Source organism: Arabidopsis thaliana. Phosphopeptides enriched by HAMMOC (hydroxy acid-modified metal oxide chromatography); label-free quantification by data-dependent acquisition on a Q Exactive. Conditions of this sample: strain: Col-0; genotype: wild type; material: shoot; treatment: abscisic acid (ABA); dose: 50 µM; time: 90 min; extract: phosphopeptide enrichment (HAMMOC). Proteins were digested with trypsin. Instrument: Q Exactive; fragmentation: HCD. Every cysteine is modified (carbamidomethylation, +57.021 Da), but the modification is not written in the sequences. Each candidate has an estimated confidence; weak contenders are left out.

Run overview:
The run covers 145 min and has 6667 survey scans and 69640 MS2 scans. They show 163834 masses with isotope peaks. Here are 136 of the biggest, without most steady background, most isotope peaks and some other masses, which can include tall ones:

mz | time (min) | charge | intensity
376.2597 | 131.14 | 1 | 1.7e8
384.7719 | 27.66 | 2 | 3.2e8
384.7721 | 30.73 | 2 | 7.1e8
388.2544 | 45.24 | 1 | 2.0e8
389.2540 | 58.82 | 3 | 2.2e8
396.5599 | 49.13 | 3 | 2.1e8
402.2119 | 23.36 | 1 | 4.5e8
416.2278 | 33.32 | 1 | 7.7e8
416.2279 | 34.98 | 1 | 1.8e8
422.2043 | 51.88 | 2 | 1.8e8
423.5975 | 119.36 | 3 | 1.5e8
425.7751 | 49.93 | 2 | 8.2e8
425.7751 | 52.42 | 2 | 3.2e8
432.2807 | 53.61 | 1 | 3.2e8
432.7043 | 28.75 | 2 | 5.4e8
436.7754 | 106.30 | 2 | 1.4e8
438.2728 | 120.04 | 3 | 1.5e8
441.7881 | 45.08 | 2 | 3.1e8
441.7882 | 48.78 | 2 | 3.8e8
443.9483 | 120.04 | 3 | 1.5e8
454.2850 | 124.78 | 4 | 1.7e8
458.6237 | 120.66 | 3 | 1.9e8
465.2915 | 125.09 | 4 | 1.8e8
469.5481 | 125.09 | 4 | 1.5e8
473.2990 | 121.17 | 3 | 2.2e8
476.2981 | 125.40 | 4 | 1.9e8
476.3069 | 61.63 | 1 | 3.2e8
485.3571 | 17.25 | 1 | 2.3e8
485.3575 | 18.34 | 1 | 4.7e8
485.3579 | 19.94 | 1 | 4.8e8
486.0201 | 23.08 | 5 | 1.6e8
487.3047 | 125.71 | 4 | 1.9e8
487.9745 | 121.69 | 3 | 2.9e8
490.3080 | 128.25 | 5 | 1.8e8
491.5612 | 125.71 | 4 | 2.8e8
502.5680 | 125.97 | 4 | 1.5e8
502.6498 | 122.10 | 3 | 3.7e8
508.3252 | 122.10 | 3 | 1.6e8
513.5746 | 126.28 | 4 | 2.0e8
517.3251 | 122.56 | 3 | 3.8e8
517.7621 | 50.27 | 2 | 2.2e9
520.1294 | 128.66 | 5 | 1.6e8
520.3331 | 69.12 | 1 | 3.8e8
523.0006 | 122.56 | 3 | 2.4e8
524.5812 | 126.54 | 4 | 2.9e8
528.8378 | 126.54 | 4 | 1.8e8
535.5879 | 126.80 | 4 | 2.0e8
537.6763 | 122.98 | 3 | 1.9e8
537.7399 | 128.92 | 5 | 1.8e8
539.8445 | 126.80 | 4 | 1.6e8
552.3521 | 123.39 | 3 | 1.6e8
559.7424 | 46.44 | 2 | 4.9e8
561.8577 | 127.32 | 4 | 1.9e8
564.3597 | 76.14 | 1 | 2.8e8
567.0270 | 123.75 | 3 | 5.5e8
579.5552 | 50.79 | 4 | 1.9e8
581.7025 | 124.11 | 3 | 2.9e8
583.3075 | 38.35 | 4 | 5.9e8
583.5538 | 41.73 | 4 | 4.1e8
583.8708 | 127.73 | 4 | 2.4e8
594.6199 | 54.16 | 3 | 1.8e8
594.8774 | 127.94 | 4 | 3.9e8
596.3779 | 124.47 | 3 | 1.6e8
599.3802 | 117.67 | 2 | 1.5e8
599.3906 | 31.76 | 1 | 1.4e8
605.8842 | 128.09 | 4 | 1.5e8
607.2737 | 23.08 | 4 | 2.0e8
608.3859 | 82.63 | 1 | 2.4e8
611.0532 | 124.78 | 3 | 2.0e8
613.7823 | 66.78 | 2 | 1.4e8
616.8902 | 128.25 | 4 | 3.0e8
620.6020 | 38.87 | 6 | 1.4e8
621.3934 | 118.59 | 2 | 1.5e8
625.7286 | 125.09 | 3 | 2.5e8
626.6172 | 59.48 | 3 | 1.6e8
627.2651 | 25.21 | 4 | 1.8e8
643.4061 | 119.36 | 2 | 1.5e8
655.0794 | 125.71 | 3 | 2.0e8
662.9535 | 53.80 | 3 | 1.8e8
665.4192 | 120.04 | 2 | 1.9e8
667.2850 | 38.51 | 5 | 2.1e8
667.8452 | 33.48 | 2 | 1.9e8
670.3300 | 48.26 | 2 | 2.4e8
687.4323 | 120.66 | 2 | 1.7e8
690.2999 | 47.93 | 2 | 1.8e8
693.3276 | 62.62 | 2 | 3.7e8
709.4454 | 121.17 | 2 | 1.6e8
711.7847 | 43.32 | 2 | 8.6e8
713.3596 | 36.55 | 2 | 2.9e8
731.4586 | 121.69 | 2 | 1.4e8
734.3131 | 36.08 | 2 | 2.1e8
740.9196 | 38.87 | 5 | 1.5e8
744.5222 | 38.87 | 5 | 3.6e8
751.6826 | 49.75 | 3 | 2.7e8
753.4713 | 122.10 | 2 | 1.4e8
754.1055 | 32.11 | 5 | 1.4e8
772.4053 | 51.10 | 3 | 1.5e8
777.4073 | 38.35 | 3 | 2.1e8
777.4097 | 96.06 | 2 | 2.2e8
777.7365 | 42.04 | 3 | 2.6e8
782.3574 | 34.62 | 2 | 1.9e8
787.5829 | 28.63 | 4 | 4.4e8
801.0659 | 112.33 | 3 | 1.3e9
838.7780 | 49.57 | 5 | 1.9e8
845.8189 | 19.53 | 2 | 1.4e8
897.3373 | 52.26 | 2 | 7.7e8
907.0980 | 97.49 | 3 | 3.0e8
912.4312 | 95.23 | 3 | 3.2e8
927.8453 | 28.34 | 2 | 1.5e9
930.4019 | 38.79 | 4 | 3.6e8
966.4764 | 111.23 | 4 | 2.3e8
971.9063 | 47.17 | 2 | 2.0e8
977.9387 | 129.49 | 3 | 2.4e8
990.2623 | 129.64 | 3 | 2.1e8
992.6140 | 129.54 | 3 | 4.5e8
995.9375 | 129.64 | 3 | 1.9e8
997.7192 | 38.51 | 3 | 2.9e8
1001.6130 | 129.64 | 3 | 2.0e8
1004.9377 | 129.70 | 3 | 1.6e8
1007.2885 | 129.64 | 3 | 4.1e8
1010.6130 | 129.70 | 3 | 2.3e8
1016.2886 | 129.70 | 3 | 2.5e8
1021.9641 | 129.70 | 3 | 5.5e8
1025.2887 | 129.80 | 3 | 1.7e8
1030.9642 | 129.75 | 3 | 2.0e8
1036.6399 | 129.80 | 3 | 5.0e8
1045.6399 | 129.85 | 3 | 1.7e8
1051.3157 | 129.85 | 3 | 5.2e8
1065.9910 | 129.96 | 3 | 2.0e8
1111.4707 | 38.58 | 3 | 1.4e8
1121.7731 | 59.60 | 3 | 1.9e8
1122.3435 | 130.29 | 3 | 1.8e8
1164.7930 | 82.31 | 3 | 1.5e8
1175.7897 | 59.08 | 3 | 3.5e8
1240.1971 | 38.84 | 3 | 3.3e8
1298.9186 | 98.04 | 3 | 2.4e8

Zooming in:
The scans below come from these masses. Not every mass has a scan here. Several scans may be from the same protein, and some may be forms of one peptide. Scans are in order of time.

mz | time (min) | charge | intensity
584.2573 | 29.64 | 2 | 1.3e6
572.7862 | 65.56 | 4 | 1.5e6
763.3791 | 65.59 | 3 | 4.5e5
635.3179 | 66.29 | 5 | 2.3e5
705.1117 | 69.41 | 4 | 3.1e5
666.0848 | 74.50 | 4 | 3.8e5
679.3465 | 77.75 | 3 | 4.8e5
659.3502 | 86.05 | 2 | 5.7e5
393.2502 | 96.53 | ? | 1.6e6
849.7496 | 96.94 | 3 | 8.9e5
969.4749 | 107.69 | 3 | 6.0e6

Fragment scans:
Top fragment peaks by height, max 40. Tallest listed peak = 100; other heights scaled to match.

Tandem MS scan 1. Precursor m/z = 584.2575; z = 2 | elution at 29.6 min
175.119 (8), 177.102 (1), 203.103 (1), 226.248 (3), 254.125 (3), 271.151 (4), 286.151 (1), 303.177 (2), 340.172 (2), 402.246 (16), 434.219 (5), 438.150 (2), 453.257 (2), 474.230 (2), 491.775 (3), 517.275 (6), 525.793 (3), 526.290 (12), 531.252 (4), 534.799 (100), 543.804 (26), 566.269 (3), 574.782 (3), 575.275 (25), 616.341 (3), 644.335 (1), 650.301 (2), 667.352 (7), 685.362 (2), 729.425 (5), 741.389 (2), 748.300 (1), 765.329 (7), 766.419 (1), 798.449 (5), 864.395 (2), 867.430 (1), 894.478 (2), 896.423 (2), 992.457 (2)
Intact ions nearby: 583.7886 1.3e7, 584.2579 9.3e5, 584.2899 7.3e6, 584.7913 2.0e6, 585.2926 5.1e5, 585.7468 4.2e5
Ranked matches:
1. TTS[Phospho]GPLGPSDR: probable
Protein: Cellulose synthase (AT9943_LOCUS17311, A0A7G2F7Q9)
Peak annotations: 175.119 (y1); 203.103 (b2); 434.219 (y9-H3PO4²⁺); 474.230 (y4); 531.252 (y5); 644.335 (y6); 741.389 (y7); 867.430 (y9-H3PO4)

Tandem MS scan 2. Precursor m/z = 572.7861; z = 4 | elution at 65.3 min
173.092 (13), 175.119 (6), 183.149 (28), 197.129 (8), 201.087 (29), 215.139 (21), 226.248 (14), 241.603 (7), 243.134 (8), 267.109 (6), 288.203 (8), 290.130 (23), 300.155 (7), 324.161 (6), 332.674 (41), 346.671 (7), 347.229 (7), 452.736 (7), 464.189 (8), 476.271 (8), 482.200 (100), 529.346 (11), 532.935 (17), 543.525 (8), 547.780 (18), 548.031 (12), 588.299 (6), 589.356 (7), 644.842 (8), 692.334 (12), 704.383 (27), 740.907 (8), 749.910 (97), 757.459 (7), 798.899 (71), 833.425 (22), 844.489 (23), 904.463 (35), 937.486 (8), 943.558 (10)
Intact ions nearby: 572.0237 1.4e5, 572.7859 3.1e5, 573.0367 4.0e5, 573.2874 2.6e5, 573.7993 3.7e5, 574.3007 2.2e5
Ranked matches:
1. HESQPIPLLTHGHTVS[Phospho]GEIR: likely
2. HESQPIPLLTHGHT[Phospho]VSGEIR: unlikely
Too few site-determining ions to place the modification firmly.
Protein: Cellulose synthase (AT9943_LOCUS17311, A0A7G2F7Q9)
Peak annotations (top candidate): 175.119 (y1); 197.129 (internal-LT-H2O); 215.139 (internal-LT); 241.603 (b4²⁺); 243.134 (internal-EI); 267.109 (b2); 288.203 (y2); 290.130 (b5²⁺); 300.155 (internal-GEI); 346.671 (b6²⁺); 464.189 (b4-H2O); 482.200 (b4); 532.935 (y14³⁺); 588.299 (y11-H3PO4²⁺); 644.842 (y12-H3PO4²⁺); 692.334 (b6); 749.910 (y14-H3PO4²⁺); 798.899 (y14²⁺); 937.486 (y9-H3PO4)

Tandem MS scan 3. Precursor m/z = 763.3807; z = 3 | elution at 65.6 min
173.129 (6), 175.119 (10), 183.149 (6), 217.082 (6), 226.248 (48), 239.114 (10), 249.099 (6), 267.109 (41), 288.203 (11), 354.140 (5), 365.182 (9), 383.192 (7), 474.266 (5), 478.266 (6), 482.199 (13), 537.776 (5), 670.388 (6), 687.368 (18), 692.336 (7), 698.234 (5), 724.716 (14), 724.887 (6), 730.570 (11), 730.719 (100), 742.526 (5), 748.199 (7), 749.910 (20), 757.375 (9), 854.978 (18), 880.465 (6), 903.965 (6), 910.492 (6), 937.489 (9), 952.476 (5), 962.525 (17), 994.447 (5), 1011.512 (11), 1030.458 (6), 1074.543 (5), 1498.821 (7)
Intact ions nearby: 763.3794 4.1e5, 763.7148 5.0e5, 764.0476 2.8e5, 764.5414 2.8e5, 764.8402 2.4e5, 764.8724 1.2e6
Ranked matches:
1. HESQPIPLLTHGHT[Phospho]VSGEIR: possible
2. HESQPIPLLTHGHTVS[Phospho]GEIR: possible
Too few site-determining ions to place the modification firmly.
Protein: Cellulose synthase (AT9943_LOCUS17311, A0A7G2F7Q9)
Peak annotations (top candidate): 175.119 (y1); 217.082 (internal-ES); 239.114 (a2); 249.099 (b2-H2O); 267.109 (b2); 288.203 (y2); 354.140 (b3); 474.266 (y4); 482.199 (b4); 537.776 (y10-H3PO4²⁺); 692.336 (b6); 730.719 (precursor-H3PO4³⁺); 749.910 (y14-H3PO4²⁺); 757.375 (precursor-H2O³⁺); 854.978 (y16-H3PO4²⁺); 880.465 (y8-H3PO4); 903.965 (y16²⁺); 937.489 (y9-H3PO4); 962.525 (y18-H3PO4²⁺); 1011.512 (y18²⁺); 1074.543 (y10-H3PO4); 1498.821 (y14-H3PO4)

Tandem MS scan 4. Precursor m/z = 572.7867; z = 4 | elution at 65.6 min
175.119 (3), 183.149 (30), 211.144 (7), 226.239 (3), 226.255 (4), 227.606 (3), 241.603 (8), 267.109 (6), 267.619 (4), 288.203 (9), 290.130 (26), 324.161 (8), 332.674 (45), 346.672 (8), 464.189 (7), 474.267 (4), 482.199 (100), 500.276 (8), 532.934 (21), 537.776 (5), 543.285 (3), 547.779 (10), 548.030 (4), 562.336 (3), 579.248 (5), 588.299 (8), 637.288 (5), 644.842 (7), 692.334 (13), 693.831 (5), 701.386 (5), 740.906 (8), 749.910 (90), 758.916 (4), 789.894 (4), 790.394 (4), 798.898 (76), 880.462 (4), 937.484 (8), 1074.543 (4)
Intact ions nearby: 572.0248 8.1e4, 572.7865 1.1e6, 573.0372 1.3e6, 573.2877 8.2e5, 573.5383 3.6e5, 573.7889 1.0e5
Ranked matches:
1. HESQPIPLLTHGHTVS[Phospho]GEIR: likely
2. HESQPIPLLTHGHT[Phospho]VSGEIR: unlikely
Too few site-determining ions to place the modification firmly.
Protein: Cellulose synthase (AT9943_LOCUS17311, A0A7G2F7Q9)
Peak annotations (top candidate): 175.119 (y1); 183.149 (internal-PI-CO); 211.144 (internal-PI); 241.603 (b4²⁺); 267.109 (b2); 288.203 (y2); 290.130 (b5²⁺); 346.672 (b6²⁺); 464.189 (b4-H2O); 474.267 (y4); 482.199 (b4); 532.934 (y14³⁺); 537.776 (y10-H3PO4²⁺); 543.285 (y5-H3PO4); 562.336 (internal-PLLTH); 579.248 (b5); 588.299 (y11-H3PO4²⁺); 637.288 (y11²⁺); 644.842 (y12-H3PO4²⁺); 692.334 (b6); 693.831 (y12²⁺); 701.386 (y13-H3PO4²⁺); 749.910 (y14-H3PO4²⁺); 789.894 (y14-H2O²⁺); 790.394 (y14-H2O²⁺ iso1); 798.898 (y14²⁺); 880.462 (y8-H3PO4); 937.484 (y9-H3PO4); 1074.543 (y10-H3PO4)

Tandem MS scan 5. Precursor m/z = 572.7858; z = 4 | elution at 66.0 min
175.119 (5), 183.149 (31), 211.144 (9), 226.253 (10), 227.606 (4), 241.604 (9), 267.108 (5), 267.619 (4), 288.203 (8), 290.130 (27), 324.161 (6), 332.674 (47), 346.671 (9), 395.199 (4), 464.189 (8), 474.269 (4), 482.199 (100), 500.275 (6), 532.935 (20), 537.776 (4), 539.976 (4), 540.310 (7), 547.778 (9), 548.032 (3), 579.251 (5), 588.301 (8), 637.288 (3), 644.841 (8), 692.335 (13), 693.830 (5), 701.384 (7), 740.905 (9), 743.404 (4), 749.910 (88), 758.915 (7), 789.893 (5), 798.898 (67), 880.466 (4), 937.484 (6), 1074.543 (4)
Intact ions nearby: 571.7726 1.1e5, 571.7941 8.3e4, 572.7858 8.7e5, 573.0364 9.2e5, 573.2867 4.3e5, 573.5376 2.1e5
Ranked matches:
1. HESQPIPLLTHGHTVS[Phospho]GEIR: likely
2. HESQPIPLLTHGHT[Phospho]VSGEIR: unlikely
Too few site-determining ions to place the modification firmly.
Protein: Cellulose synthase (AT9943_LOCUS17311, A0A7G2F7Q9)
Peak annotations (top candidate): 175.119 (y1); 183.149 (internal-PI-CO); 211.144 (internal-PI); 241.604 (b4²⁺); 267.108 (b2); 288.203 (y2); 290.130 (b5²⁺); 346.671 (b6²⁺); 395.199 (b7²⁺); 464.189 (b4-H2O); 474.269 (y4); 482.199 (b4); 532.935 (y14³⁺); 537.776 (y10-H3PO4²⁺); 579.251 (b5); 588.301 (y11-H3PO4²⁺); 637.288 (y11²⁺); 644.841 (y12-H3PO4²⁺); 692.335 (b6); 693.830 (y12²⁺); 701.384 (y13-H3PO4²⁺); 743.404 (y7-H3PO4); 749.910 (y14-H3PO4²⁺); 789.893 (y14-H2O²⁺); 798.898 (y14²⁺); 880.466 (y8-H3PO4); 937.484 (y9-H3PO4); 1074.543 (y10-H3PO4)

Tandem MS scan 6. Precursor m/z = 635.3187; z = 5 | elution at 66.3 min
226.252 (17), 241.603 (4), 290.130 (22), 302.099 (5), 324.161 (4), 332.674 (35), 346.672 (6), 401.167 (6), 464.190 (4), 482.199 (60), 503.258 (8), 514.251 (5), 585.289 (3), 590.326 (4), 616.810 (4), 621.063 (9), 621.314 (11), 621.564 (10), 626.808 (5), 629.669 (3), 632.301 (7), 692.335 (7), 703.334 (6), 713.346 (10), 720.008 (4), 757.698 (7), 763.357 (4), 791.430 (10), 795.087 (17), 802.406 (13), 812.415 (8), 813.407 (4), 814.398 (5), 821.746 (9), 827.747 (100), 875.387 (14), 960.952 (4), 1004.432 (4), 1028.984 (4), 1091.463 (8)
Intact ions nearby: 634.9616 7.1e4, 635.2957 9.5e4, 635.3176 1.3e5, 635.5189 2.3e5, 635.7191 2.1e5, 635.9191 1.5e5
Ranked matches:
1. HESQPIPLLTHGHTVSGEIRT[Phospho]PDTQSVR: likely
2. HESQPIPLLTHGHTVS[Phospho]GEIRTPDTQSVR: unlikely
Too few site-determining ions to place the modification firmly.
Protein: Cellulose synthase (AT9943_LOCUS17311, A0A7G2F7Q9)
Peak annotations (top candidate): 241.603 (b4²⁺); 290.130 (b5²⁺); 346.672 (b6²⁺); 464.190 (b4-H2O); 482.199 (b4); 590.326 (y5); 626.808 (y10²⁺); 692.335 (b6); 720.008 (y19³⁺); 757.698 (y20³⁺); 763.357 (y13²⁺); 802.406 (y7); 827.747 (y22³⁺); 1028.984 (y18²⁺)

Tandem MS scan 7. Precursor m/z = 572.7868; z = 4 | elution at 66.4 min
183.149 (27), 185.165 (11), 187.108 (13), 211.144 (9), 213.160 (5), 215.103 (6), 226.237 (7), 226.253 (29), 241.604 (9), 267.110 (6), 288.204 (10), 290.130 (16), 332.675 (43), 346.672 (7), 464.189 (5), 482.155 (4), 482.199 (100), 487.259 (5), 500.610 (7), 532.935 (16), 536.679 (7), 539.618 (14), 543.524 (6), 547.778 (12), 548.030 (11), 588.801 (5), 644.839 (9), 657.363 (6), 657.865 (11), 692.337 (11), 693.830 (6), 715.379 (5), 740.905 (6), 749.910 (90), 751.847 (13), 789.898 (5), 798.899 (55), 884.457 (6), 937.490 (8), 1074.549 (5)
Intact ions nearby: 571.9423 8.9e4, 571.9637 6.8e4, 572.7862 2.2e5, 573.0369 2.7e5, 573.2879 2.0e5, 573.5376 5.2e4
Ranked matches:
1. HESQPIPLLTHGHTVS[Phospho]GEIR: likely
2. HESQPIPLLTHGHT[Phospho]VSGEIR: unlikely
Too few site-determining ions to place the modification firmly.
Protein: Cellulose synthase (AT9943_LOCUS17311, A0A7G2F7Q9)
Peak annotations (top candidate): 183.149 (internal-PI-CO); 211.144 (internal-PI); 241.604 (b4²⁺); 267.110 (b2); 288.204 (y2); 290.130 (b5²⁺); 346.672 (b6²⁺); 464.189 (b4-H2O); 482.199 (b4); 532.935 (y14³⁺); 644.839 (y12-H3PO4²⁺); 692.337 (b6); 693.830 (y12²⁺); 749.910 (y14-H3PO4²⁺); 789.898 (y14-H2O²⁺); 798.899 (y14²⁺); 884.457 (b8-H2O); 937.490 (y9-H3PO4); 1074.549 (y10-H3PO4)

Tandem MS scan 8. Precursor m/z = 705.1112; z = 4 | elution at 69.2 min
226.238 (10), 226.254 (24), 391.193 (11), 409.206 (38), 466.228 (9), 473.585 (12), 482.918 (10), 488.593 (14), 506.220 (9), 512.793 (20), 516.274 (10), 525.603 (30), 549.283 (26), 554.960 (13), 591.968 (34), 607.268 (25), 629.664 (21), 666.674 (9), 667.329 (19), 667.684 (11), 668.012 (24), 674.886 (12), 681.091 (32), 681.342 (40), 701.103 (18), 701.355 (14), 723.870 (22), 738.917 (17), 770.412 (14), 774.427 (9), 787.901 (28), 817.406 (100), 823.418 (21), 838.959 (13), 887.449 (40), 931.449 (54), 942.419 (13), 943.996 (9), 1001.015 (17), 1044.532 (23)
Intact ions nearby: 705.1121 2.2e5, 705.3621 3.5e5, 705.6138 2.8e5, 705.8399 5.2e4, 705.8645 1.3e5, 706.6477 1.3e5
Ranked matches:
1. RKPVHS[Phospho]HSLPNLQAQLNPLTDSER: possible
2. RKPVHSHS[Phospho]LPNLQAQLNPLTDSER: possible
Too few site-determining ions to place the modification firmly.
Protein: Heat stress transcription factor A-4a (HSFA4A, O49403)
Peak annotations (top candidate): 391.193 (y3); 409.206 (y7²⁺); 466.228 (y8²⁺); 482.918 (b12³⁺); 506.220 (y4); 512.793 (b9-H3PO4²⁺); 525.603 (b13³⁺); 549.283 (b14³⁺); 591.968 (b15³⁺); 607.268 (y5); 629.664 (b16³⁺); 667.329 (b11²⁺); 667.684 (b17³⁺); 668.012 (b17³⁺ iso1); 674.886 (b12-H3PO4²⁺); 723.870 (b12²⁺); 738.917 (b13-H3PO4²⁺); 774.427 (b14-H3PO4²⁺); 787.901 (b13²⁺); 817.406 (y7); 823.418 (b14²⁺); 887.449 (b15²⁺); 931.449 (y8); 943.996 (b16²⁺); 1001.015 (b17²⁺); 1044.532 (y9)

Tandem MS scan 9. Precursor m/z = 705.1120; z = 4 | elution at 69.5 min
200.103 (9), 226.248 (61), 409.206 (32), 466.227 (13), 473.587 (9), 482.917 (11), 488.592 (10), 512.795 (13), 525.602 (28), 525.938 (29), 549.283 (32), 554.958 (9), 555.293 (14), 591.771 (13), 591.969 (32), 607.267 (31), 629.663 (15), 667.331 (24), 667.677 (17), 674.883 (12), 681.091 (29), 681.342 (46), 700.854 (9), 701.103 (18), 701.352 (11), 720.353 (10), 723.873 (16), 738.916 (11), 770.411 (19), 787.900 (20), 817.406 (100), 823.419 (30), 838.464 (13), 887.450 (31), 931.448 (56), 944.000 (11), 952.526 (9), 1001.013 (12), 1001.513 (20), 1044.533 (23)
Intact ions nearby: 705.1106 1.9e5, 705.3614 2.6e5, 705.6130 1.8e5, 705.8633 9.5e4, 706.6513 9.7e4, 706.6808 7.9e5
Ranked matches:
1. RKPVHS[Phospho]HSLPNLQAQLNPLTDSER: possible
2. RKPVHSHS[Phospho]LPNLQAQLNPLTDSER: possible
Too few site-determining ions to place the modification firmly.
Protein: Heat stress transcription factor A-4a (HSFA4A, O49403)
Peak annotations (top candidate): 200.103 (internal-QA); 409.206 (y7²⁺); 466.227 (y8²⁺); 482.917 (b12³⁺); 512.795 (b9-H3PO4²⁺); 525.602 (b13³⁺); 525.938 (b13³⁺ iso1); 549.283 (b14³⁺); 591.969 (b15³⁺); 607.267 (y5); 629.663 (b16³⁺); 667.331 (b11²⁺); 667.677 (b17³⁺); 674.883 (b12-H3PO4²⁺); 700.854 (precursor-NH3⁴⁺); 701.103 (precursor-NH3⁴⁺ iso1); 701.352 (precursor-NH3⁴⁺ iso2); 720.353 (y6); 723.873 (b12²⁺); 738.916 (b13-H3PO4²⁺); 787.900 (b13²⁺); 817.406 (y7); 823.419 (b14²⁺); 838.464 (b15-H3PO4²⁺); 887.450 (b15²⁺); 931.448 (y8); 944.000 (b16²⁺); 1001.013 (b17²⁺); 1001.513 (b17²⁺ iso1); 1044.533 (y9)

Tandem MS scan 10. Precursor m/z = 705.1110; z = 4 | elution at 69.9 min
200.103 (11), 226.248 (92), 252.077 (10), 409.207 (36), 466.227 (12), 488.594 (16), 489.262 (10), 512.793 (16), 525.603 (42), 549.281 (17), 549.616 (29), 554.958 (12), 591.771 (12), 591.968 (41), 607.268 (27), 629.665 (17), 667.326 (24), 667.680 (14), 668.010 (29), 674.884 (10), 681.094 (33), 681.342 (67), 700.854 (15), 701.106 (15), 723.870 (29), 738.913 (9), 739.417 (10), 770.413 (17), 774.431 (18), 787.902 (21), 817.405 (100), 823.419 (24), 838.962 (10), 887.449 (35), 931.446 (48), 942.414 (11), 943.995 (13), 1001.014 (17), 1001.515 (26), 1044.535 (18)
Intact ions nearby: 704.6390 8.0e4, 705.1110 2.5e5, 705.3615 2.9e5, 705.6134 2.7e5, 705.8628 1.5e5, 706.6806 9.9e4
Ranked matches:
1. RKPVHS[Phospho]HSLPNLQAQLNPLTDSER: possible
2. RKPVHSHS[Phospho]LPNLQAQLNPLTDSER: possible
Too few site-determining ions to place the modification firmly.
Protein: Heat stress transcription factor A-4a (HSFA4A, O49403)
Peak annotations (top candidate): 200.103 (internal-QA); 409.207 (y7²⁺); 466.227 (y8²⁺); 512.793 (b9-H3PO4²⁺); 525.603 (b13³⁺); 549.281 (b14³⁺); 549.616 (b14³⁺ iso1); 591.968 (b15³⁺); 607.268 (y5); 629.665 (b16³⁺); 667.326 (b11²⁺); 667.680 (b17³⁺); 668.010 (b17³⁺ iso1); 674.884 (b12-H3PO4²⁺); 700.854 (precursor-NH3⁴⁺); 701.106 (precursor-NH3⁴⁺ iso1); 723.870 (b12²⁺); 738.913 (b13-H3PO4²⁺); 739.417 (b13-H3PO4²⁺ iso1); 774.431 (b14-H3PO4²⁺); 787.902 (b13²⁺); 817.405 (y7); 823.419 (b14²⁺); 887.449 (b15²⁺); 931.446 (y8); 943.995 (b16²⁺); 1001.014 (b17²⁺); 1001.515 (b17²⁺ iso1); 1044.535 (y9)

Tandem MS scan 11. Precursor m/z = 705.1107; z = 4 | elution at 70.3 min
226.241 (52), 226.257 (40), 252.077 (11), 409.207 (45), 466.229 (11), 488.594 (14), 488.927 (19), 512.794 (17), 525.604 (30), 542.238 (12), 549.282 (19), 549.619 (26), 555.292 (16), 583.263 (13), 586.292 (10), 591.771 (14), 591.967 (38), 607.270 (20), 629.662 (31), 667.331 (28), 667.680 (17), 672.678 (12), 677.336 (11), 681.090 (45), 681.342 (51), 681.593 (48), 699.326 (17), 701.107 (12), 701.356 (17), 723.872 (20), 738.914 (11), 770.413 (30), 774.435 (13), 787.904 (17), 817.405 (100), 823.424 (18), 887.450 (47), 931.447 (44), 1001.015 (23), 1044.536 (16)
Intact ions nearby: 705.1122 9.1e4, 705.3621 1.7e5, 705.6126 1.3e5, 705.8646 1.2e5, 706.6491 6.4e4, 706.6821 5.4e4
Ranked matches:
1. RKPVHS[Phospho]HSLPNLQAQLNPLTDSER: possible
2. RKPVHSHS[Phospho]LPNLQAQLNPLTDSER: possible
Too few site-determining ions to place the modification firmly.
Protein: Heat stress transcription factor A-4a (HSFA4A, O49403)
Peak annotations (top candidate): 409.207 (y7²⁺); 466.229 (y8²⁺); 512.794 (b9-H3PO4²⁺); 525.604 (b13³⁺); 549.282 (b14³⁺); 549.619 (b14³⁺ iso1); 591.967 (b15³⁺); 607.270 (y5); 629.662 (b16³⁺); 667.331 (b11²⁺); 667.680 (b17³⁺); 677.336 (y12-H2O²⁺); 723.872 (b12²⁺); 738.914 (b13-H3PO4²⁺); 774.435 (b14-H3PO4²⁺); 787.904 (b13²⁺); 817.405 (y7); 823.424 (b14²⁺); 887.450 (b15²⁺); 931.447 (y8); 1001.015 (b17²⁺); 1044.536 (y9)

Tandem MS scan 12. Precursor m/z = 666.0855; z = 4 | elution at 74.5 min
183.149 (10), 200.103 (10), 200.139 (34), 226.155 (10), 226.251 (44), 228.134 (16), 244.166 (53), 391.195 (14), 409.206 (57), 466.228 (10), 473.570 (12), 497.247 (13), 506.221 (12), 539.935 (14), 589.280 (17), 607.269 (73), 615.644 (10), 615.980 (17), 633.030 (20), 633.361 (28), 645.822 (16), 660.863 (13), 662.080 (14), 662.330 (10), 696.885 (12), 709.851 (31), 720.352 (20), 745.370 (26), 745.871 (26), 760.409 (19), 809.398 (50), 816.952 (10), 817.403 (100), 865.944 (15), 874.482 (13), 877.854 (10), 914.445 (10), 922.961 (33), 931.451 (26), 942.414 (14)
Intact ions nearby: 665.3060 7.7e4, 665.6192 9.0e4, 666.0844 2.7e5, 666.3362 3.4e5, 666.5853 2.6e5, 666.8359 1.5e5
Ranked matches:
1. KPVHSHS[Phospho]LPNLQAQLNPLTDSER: possible
2. KPVHS[Phospho]HSLPNLQAQLNPLTDSER: possible
Too few site-determining ions to place the modification firmly.
Protein: Heat stress transcription factor A-4a (HSFA4A, O49403)
Peak annotations (top candidate): 200.103 (internal-QA); 200.139 (internal-NL-CO); 226.155 (b2); 228.134 (internal-NL); 391.195 (y3); 409.206 (y7²⁺); 466.228 (y8²⁺); 473.570 (b12³⁺); 497.247 (b13³⁺); 506.221 (y4); 539.935 (b14³⁺); 589.280 (b10²⁺); 607.269 (y5); 615.644 (b16³⁺); 615.980 (b16³⁺ iso1); 645.822 (b11²⁺); 660.863 (b12-H3PO4²⁺); 709.851 (b12²⁺); 720.352 (y6); 745.370 (b13²⁺); 745.871 (b13²⁺ iso1); 760.409 (b14-H3PO4²⁺); 809.398 (b14²⁺); 816.952 (b15-H3PO4²⁺); 817.403 (y7); 865.944 (b15²⁺); 914.445 (b16-NH3²⁺); 922.961 (b16²⁺); 931.451 (y8)

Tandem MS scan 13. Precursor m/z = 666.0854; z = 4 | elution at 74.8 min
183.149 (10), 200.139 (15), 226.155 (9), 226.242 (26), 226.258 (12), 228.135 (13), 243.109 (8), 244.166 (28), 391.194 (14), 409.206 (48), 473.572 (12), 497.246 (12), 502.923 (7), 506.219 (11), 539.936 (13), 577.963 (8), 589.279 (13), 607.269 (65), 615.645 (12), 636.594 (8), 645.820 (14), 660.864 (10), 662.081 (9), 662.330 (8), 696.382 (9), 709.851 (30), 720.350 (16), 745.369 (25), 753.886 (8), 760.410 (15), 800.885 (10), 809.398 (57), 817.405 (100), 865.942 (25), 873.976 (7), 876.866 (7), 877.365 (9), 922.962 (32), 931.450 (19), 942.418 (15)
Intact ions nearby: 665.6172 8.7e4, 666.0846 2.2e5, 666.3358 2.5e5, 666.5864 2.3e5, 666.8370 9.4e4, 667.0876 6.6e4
Ranked matches:
1. KPVHSHS[Phospho]LPNLQAQLNPLTDSER: possible
2. KPVHS[Phospho]HSLPNLQAQLNPLTDSER: possible
Too few site-determining ions to place the modification firmly.
Protein: Heat stress transcription factor A-4a (HSFA4A, O49403)
Peak annotations (top candidate): 200.139 (internal-NL-CO); 226.155 (b2); 228.135 (internal-NL); 391.194 (y3); 409.206 (y7²⁺); 473.572 (b12³⁺); 497.246 (b13³⁺); 506.219 (y4); 539.936 (b14³⁺); 589.279 (b10²⁺); 607.269 (y5); 615.645 (b16³⁺); 645.820 (b11²⁺); 660.864 (b12-H3PO4²⁺); 696.382 (b13-H3PO4²⁺); 709.851 (b12²⁺); 720.350 (y6); 745.369 (b13²⁺); 760.410 (b14-H3PO4²⁺); 800.885 (b14-NH3²⁺); 809.398 (b14²⁺); 817.405 (y7); 865.942 (b15²⁺); 873.976 (b16-H3PO4²⁺); 922.962 (b16²⁺); 931.450 (y8)

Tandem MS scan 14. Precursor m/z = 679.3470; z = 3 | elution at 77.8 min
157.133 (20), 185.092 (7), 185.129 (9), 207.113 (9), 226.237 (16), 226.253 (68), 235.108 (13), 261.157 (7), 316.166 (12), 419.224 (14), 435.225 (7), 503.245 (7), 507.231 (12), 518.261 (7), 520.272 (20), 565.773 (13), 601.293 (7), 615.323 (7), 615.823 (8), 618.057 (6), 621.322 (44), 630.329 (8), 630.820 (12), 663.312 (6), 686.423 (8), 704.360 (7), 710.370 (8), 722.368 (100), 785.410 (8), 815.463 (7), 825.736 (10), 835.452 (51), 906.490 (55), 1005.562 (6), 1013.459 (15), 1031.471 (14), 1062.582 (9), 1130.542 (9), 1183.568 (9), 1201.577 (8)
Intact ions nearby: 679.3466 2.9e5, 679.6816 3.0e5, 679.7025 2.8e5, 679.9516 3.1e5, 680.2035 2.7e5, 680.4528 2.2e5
Ranked matches:
1. FSVTTYSSTGVAITTTGTNK: confident
Protein: Mitochondrial outer membrane protein porin 3 (VDAC3, Q9SMX3)
Peak annotations: 157.133 (internal-AI-CO); 185.129 (internal-AI); 207.113 (a2); 235.108 (b2); 261.157 (y2); 316.166 (b3-H2O); 419.224 (y4); 435.225 (b4); 503.245 (y5-NH3); 518.261 (b5-H2O); 520.272 (y5); 621.322 (y6); 704.360 (y7-H2O); 722.368 (y7); 835.452 (y8); 906.490 (y9); 1005.562 (y10); 1013.459 (b10-H2O); 1031.471 (b10); 1062.582 (y11); 1130.542 (b11); 1183.568 (b12-H2O); 1201.577 (b12)

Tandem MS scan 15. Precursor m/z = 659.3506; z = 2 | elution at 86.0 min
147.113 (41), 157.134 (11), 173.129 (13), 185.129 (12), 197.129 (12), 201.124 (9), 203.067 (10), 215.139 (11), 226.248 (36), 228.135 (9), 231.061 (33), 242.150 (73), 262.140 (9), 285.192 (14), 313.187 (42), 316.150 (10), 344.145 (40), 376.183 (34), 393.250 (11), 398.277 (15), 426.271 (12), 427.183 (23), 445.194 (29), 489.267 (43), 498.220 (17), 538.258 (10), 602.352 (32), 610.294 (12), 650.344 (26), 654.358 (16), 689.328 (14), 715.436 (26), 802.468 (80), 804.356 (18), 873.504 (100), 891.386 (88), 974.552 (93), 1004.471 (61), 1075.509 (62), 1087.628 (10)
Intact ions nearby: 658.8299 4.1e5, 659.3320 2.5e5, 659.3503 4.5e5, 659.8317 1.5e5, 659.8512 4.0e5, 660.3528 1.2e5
Ranked matches:
1. DDLTASLILNDK: confident
Protein: Mitochondrial outer membrane protein porin 3 (VDAC3, Q9SMX3)
Peak annotations: 147.113 (y1); 173.129 (internal-SL-CO); 197.129 (internal-LT-H2O); 201.124 (internal-SL); 203.067 (a2); 215.139 (internal-LT); 228.135 (internal-LN); 231.061 (b2); 262.140 (y2); 316.150 (a3); 344.145 (b3); 376.183 (y3); 427.183 (b4-H2O); 445.194 (b4); 489.267 (y4); 498.220 (b5-H2O); 602.352 (y5); 650.344 (precursor-H2O²⁺); 715.436 (y6); 802.468 (y7); 873.504 (y8); 974.552 (y9); 1087.628 (y10)

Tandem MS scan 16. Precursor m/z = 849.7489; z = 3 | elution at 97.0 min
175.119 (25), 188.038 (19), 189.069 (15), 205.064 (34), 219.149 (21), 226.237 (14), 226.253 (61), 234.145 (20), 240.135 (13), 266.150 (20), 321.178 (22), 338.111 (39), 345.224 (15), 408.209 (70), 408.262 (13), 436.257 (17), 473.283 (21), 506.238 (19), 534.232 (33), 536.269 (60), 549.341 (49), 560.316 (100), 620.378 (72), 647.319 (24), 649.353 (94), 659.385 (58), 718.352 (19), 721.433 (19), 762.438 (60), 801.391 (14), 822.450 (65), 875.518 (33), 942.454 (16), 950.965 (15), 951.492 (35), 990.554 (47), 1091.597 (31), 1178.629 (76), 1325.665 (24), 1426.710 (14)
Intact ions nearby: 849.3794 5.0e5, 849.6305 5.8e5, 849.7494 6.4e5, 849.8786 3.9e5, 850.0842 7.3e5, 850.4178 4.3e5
Ranked matches:
1. AVS[Phospho]PVLATTSNTM[Oxidation]STDLLLQSSSK: confident
Protein: RNA pseudouridine synthase 7 (At5g51140, Q9LU60)
Peak annotations: 234.145 (y2); 240.135 (b3-H3PO4); 321.178 (y3); 338.111 (b3); 408.209 (y4); 436.257 (b5-H3PO4); 506.238 (a5); 534.232 (b5); 536.269 (y5); 549.341 (b6-H3PO4); 620.378 (b7-H3PO4); 647.319 (b6); 649.353 (y6); 718.352 (b7); 762.438 (y7); 801.391 (b8-H2O); 875.518 (y8); 942.454 (y18-NH3²⁺); 950.965 (y18²⁺); 990.554 (y9); 1091.597 (y10); 1178.629 (y11); 1325.665 (y12); 1426.710 (y13)

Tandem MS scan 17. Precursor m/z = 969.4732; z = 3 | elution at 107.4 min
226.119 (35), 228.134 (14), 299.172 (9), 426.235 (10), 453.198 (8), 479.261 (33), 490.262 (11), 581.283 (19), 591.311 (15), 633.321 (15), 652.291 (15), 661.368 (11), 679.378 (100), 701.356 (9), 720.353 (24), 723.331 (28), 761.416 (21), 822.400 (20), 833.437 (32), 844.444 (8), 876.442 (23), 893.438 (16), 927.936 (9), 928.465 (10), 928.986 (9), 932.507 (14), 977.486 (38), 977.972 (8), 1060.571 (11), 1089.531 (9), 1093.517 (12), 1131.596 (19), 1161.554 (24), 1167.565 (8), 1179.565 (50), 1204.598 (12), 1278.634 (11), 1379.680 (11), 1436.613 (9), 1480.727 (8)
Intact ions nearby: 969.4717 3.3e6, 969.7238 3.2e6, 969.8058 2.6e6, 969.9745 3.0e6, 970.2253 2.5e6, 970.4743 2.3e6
Ranked matches:
1. LNASYYQIVS[Phospho]PSTVVGAEISHNFTTK: likely
Protein: Mitochondrial outer membrane protein porin 3 (VDAC3, Q9SMX3), if the peptide is right
Peak annotations: 228.134 (b2); 299.172 (b3); 844.444 (y16²⁺); 927.936 (y17²⁺); 1089.531 (y20-NH3²⁺); 1179.565 (y21²⁺); 1204.598 (y11)
Likely interfering peptide: GDSNLM[Oxidation]GQLFQNDPELAQVISGSDLNK, 3+, precursor 969.47. Ions: 633.321 (y6); 720.353 (y7); 833.437 (y8); 932.507 (y9); 1060.571 (y10); 1131.596 (y11); 1436.613 (b13)

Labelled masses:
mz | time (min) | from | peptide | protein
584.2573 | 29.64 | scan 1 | TTS[Phospho]GPLGPSDR | Cellulose synthase (A0A7G2F7Q9)
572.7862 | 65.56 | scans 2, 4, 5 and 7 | HESQPIPLLTHGHTVS[Phospho]GEIR (site uncertain) | Cellulose synthase (A0A7G2F7Q9)
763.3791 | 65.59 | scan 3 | HESQPIPLLTHGHT[Phospho]VSGEIR (site uncertain) | Cellulose synthase (A0A7G2F7Q9)
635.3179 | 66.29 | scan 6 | HESQPIPLLTHGHTVSGEIRT[Phospho]PDTQSVR (site uncertain) | Cellulose synthase (A0A7G2F7Q9)
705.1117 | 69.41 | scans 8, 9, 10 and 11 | RKPVHS[Phospho]HSLPNLQAQLNPLTDSER (site uncertain) | HSFA4A
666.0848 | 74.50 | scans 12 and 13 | KPVHSHS[Phospho]LPNLQAQLNPLTDSER (site uncertain) | HSFA4A
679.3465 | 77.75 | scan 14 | FSVTTYSSTGVAITTTGTNK | VDAC3
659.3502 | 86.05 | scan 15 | DDLTASLILNDK | VDAC3
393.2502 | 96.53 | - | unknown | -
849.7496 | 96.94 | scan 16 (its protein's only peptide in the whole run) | AVS[Phospho]PVLATTSNTM[Oxidation]STDLLLQSSSK | At5g51140 (rests on one peptide)
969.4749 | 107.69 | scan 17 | LNASYYQIVS[Phospho]PSTVVGAEISHNFTTK (uncertain) | VDAC3, if the peptide is right

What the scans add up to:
- Scans 1, 2, 3, 4, 5, 6 and 7: 3 peptides of Cellulose synthase (AT9943_LOCUS17311, A0A7G2F7Q9). These scans cover residues 705-743 of its 1557 residues.
- Scans 8, 9, 10, 11, 12 and 13: 2 peptides of Heat stress transcription factor A-4a (HSFA4A, O49403). These scans cover residues 105-128 of its 401 residues.
- Scans 14 and 15: 2 peptides of Mitochondrial outer membrane protein porin 3 (VDAC3, Q9SMX3). These scans cover residues 29-48 and 167-178 of its 274 residues. Scan 17 may belong here too.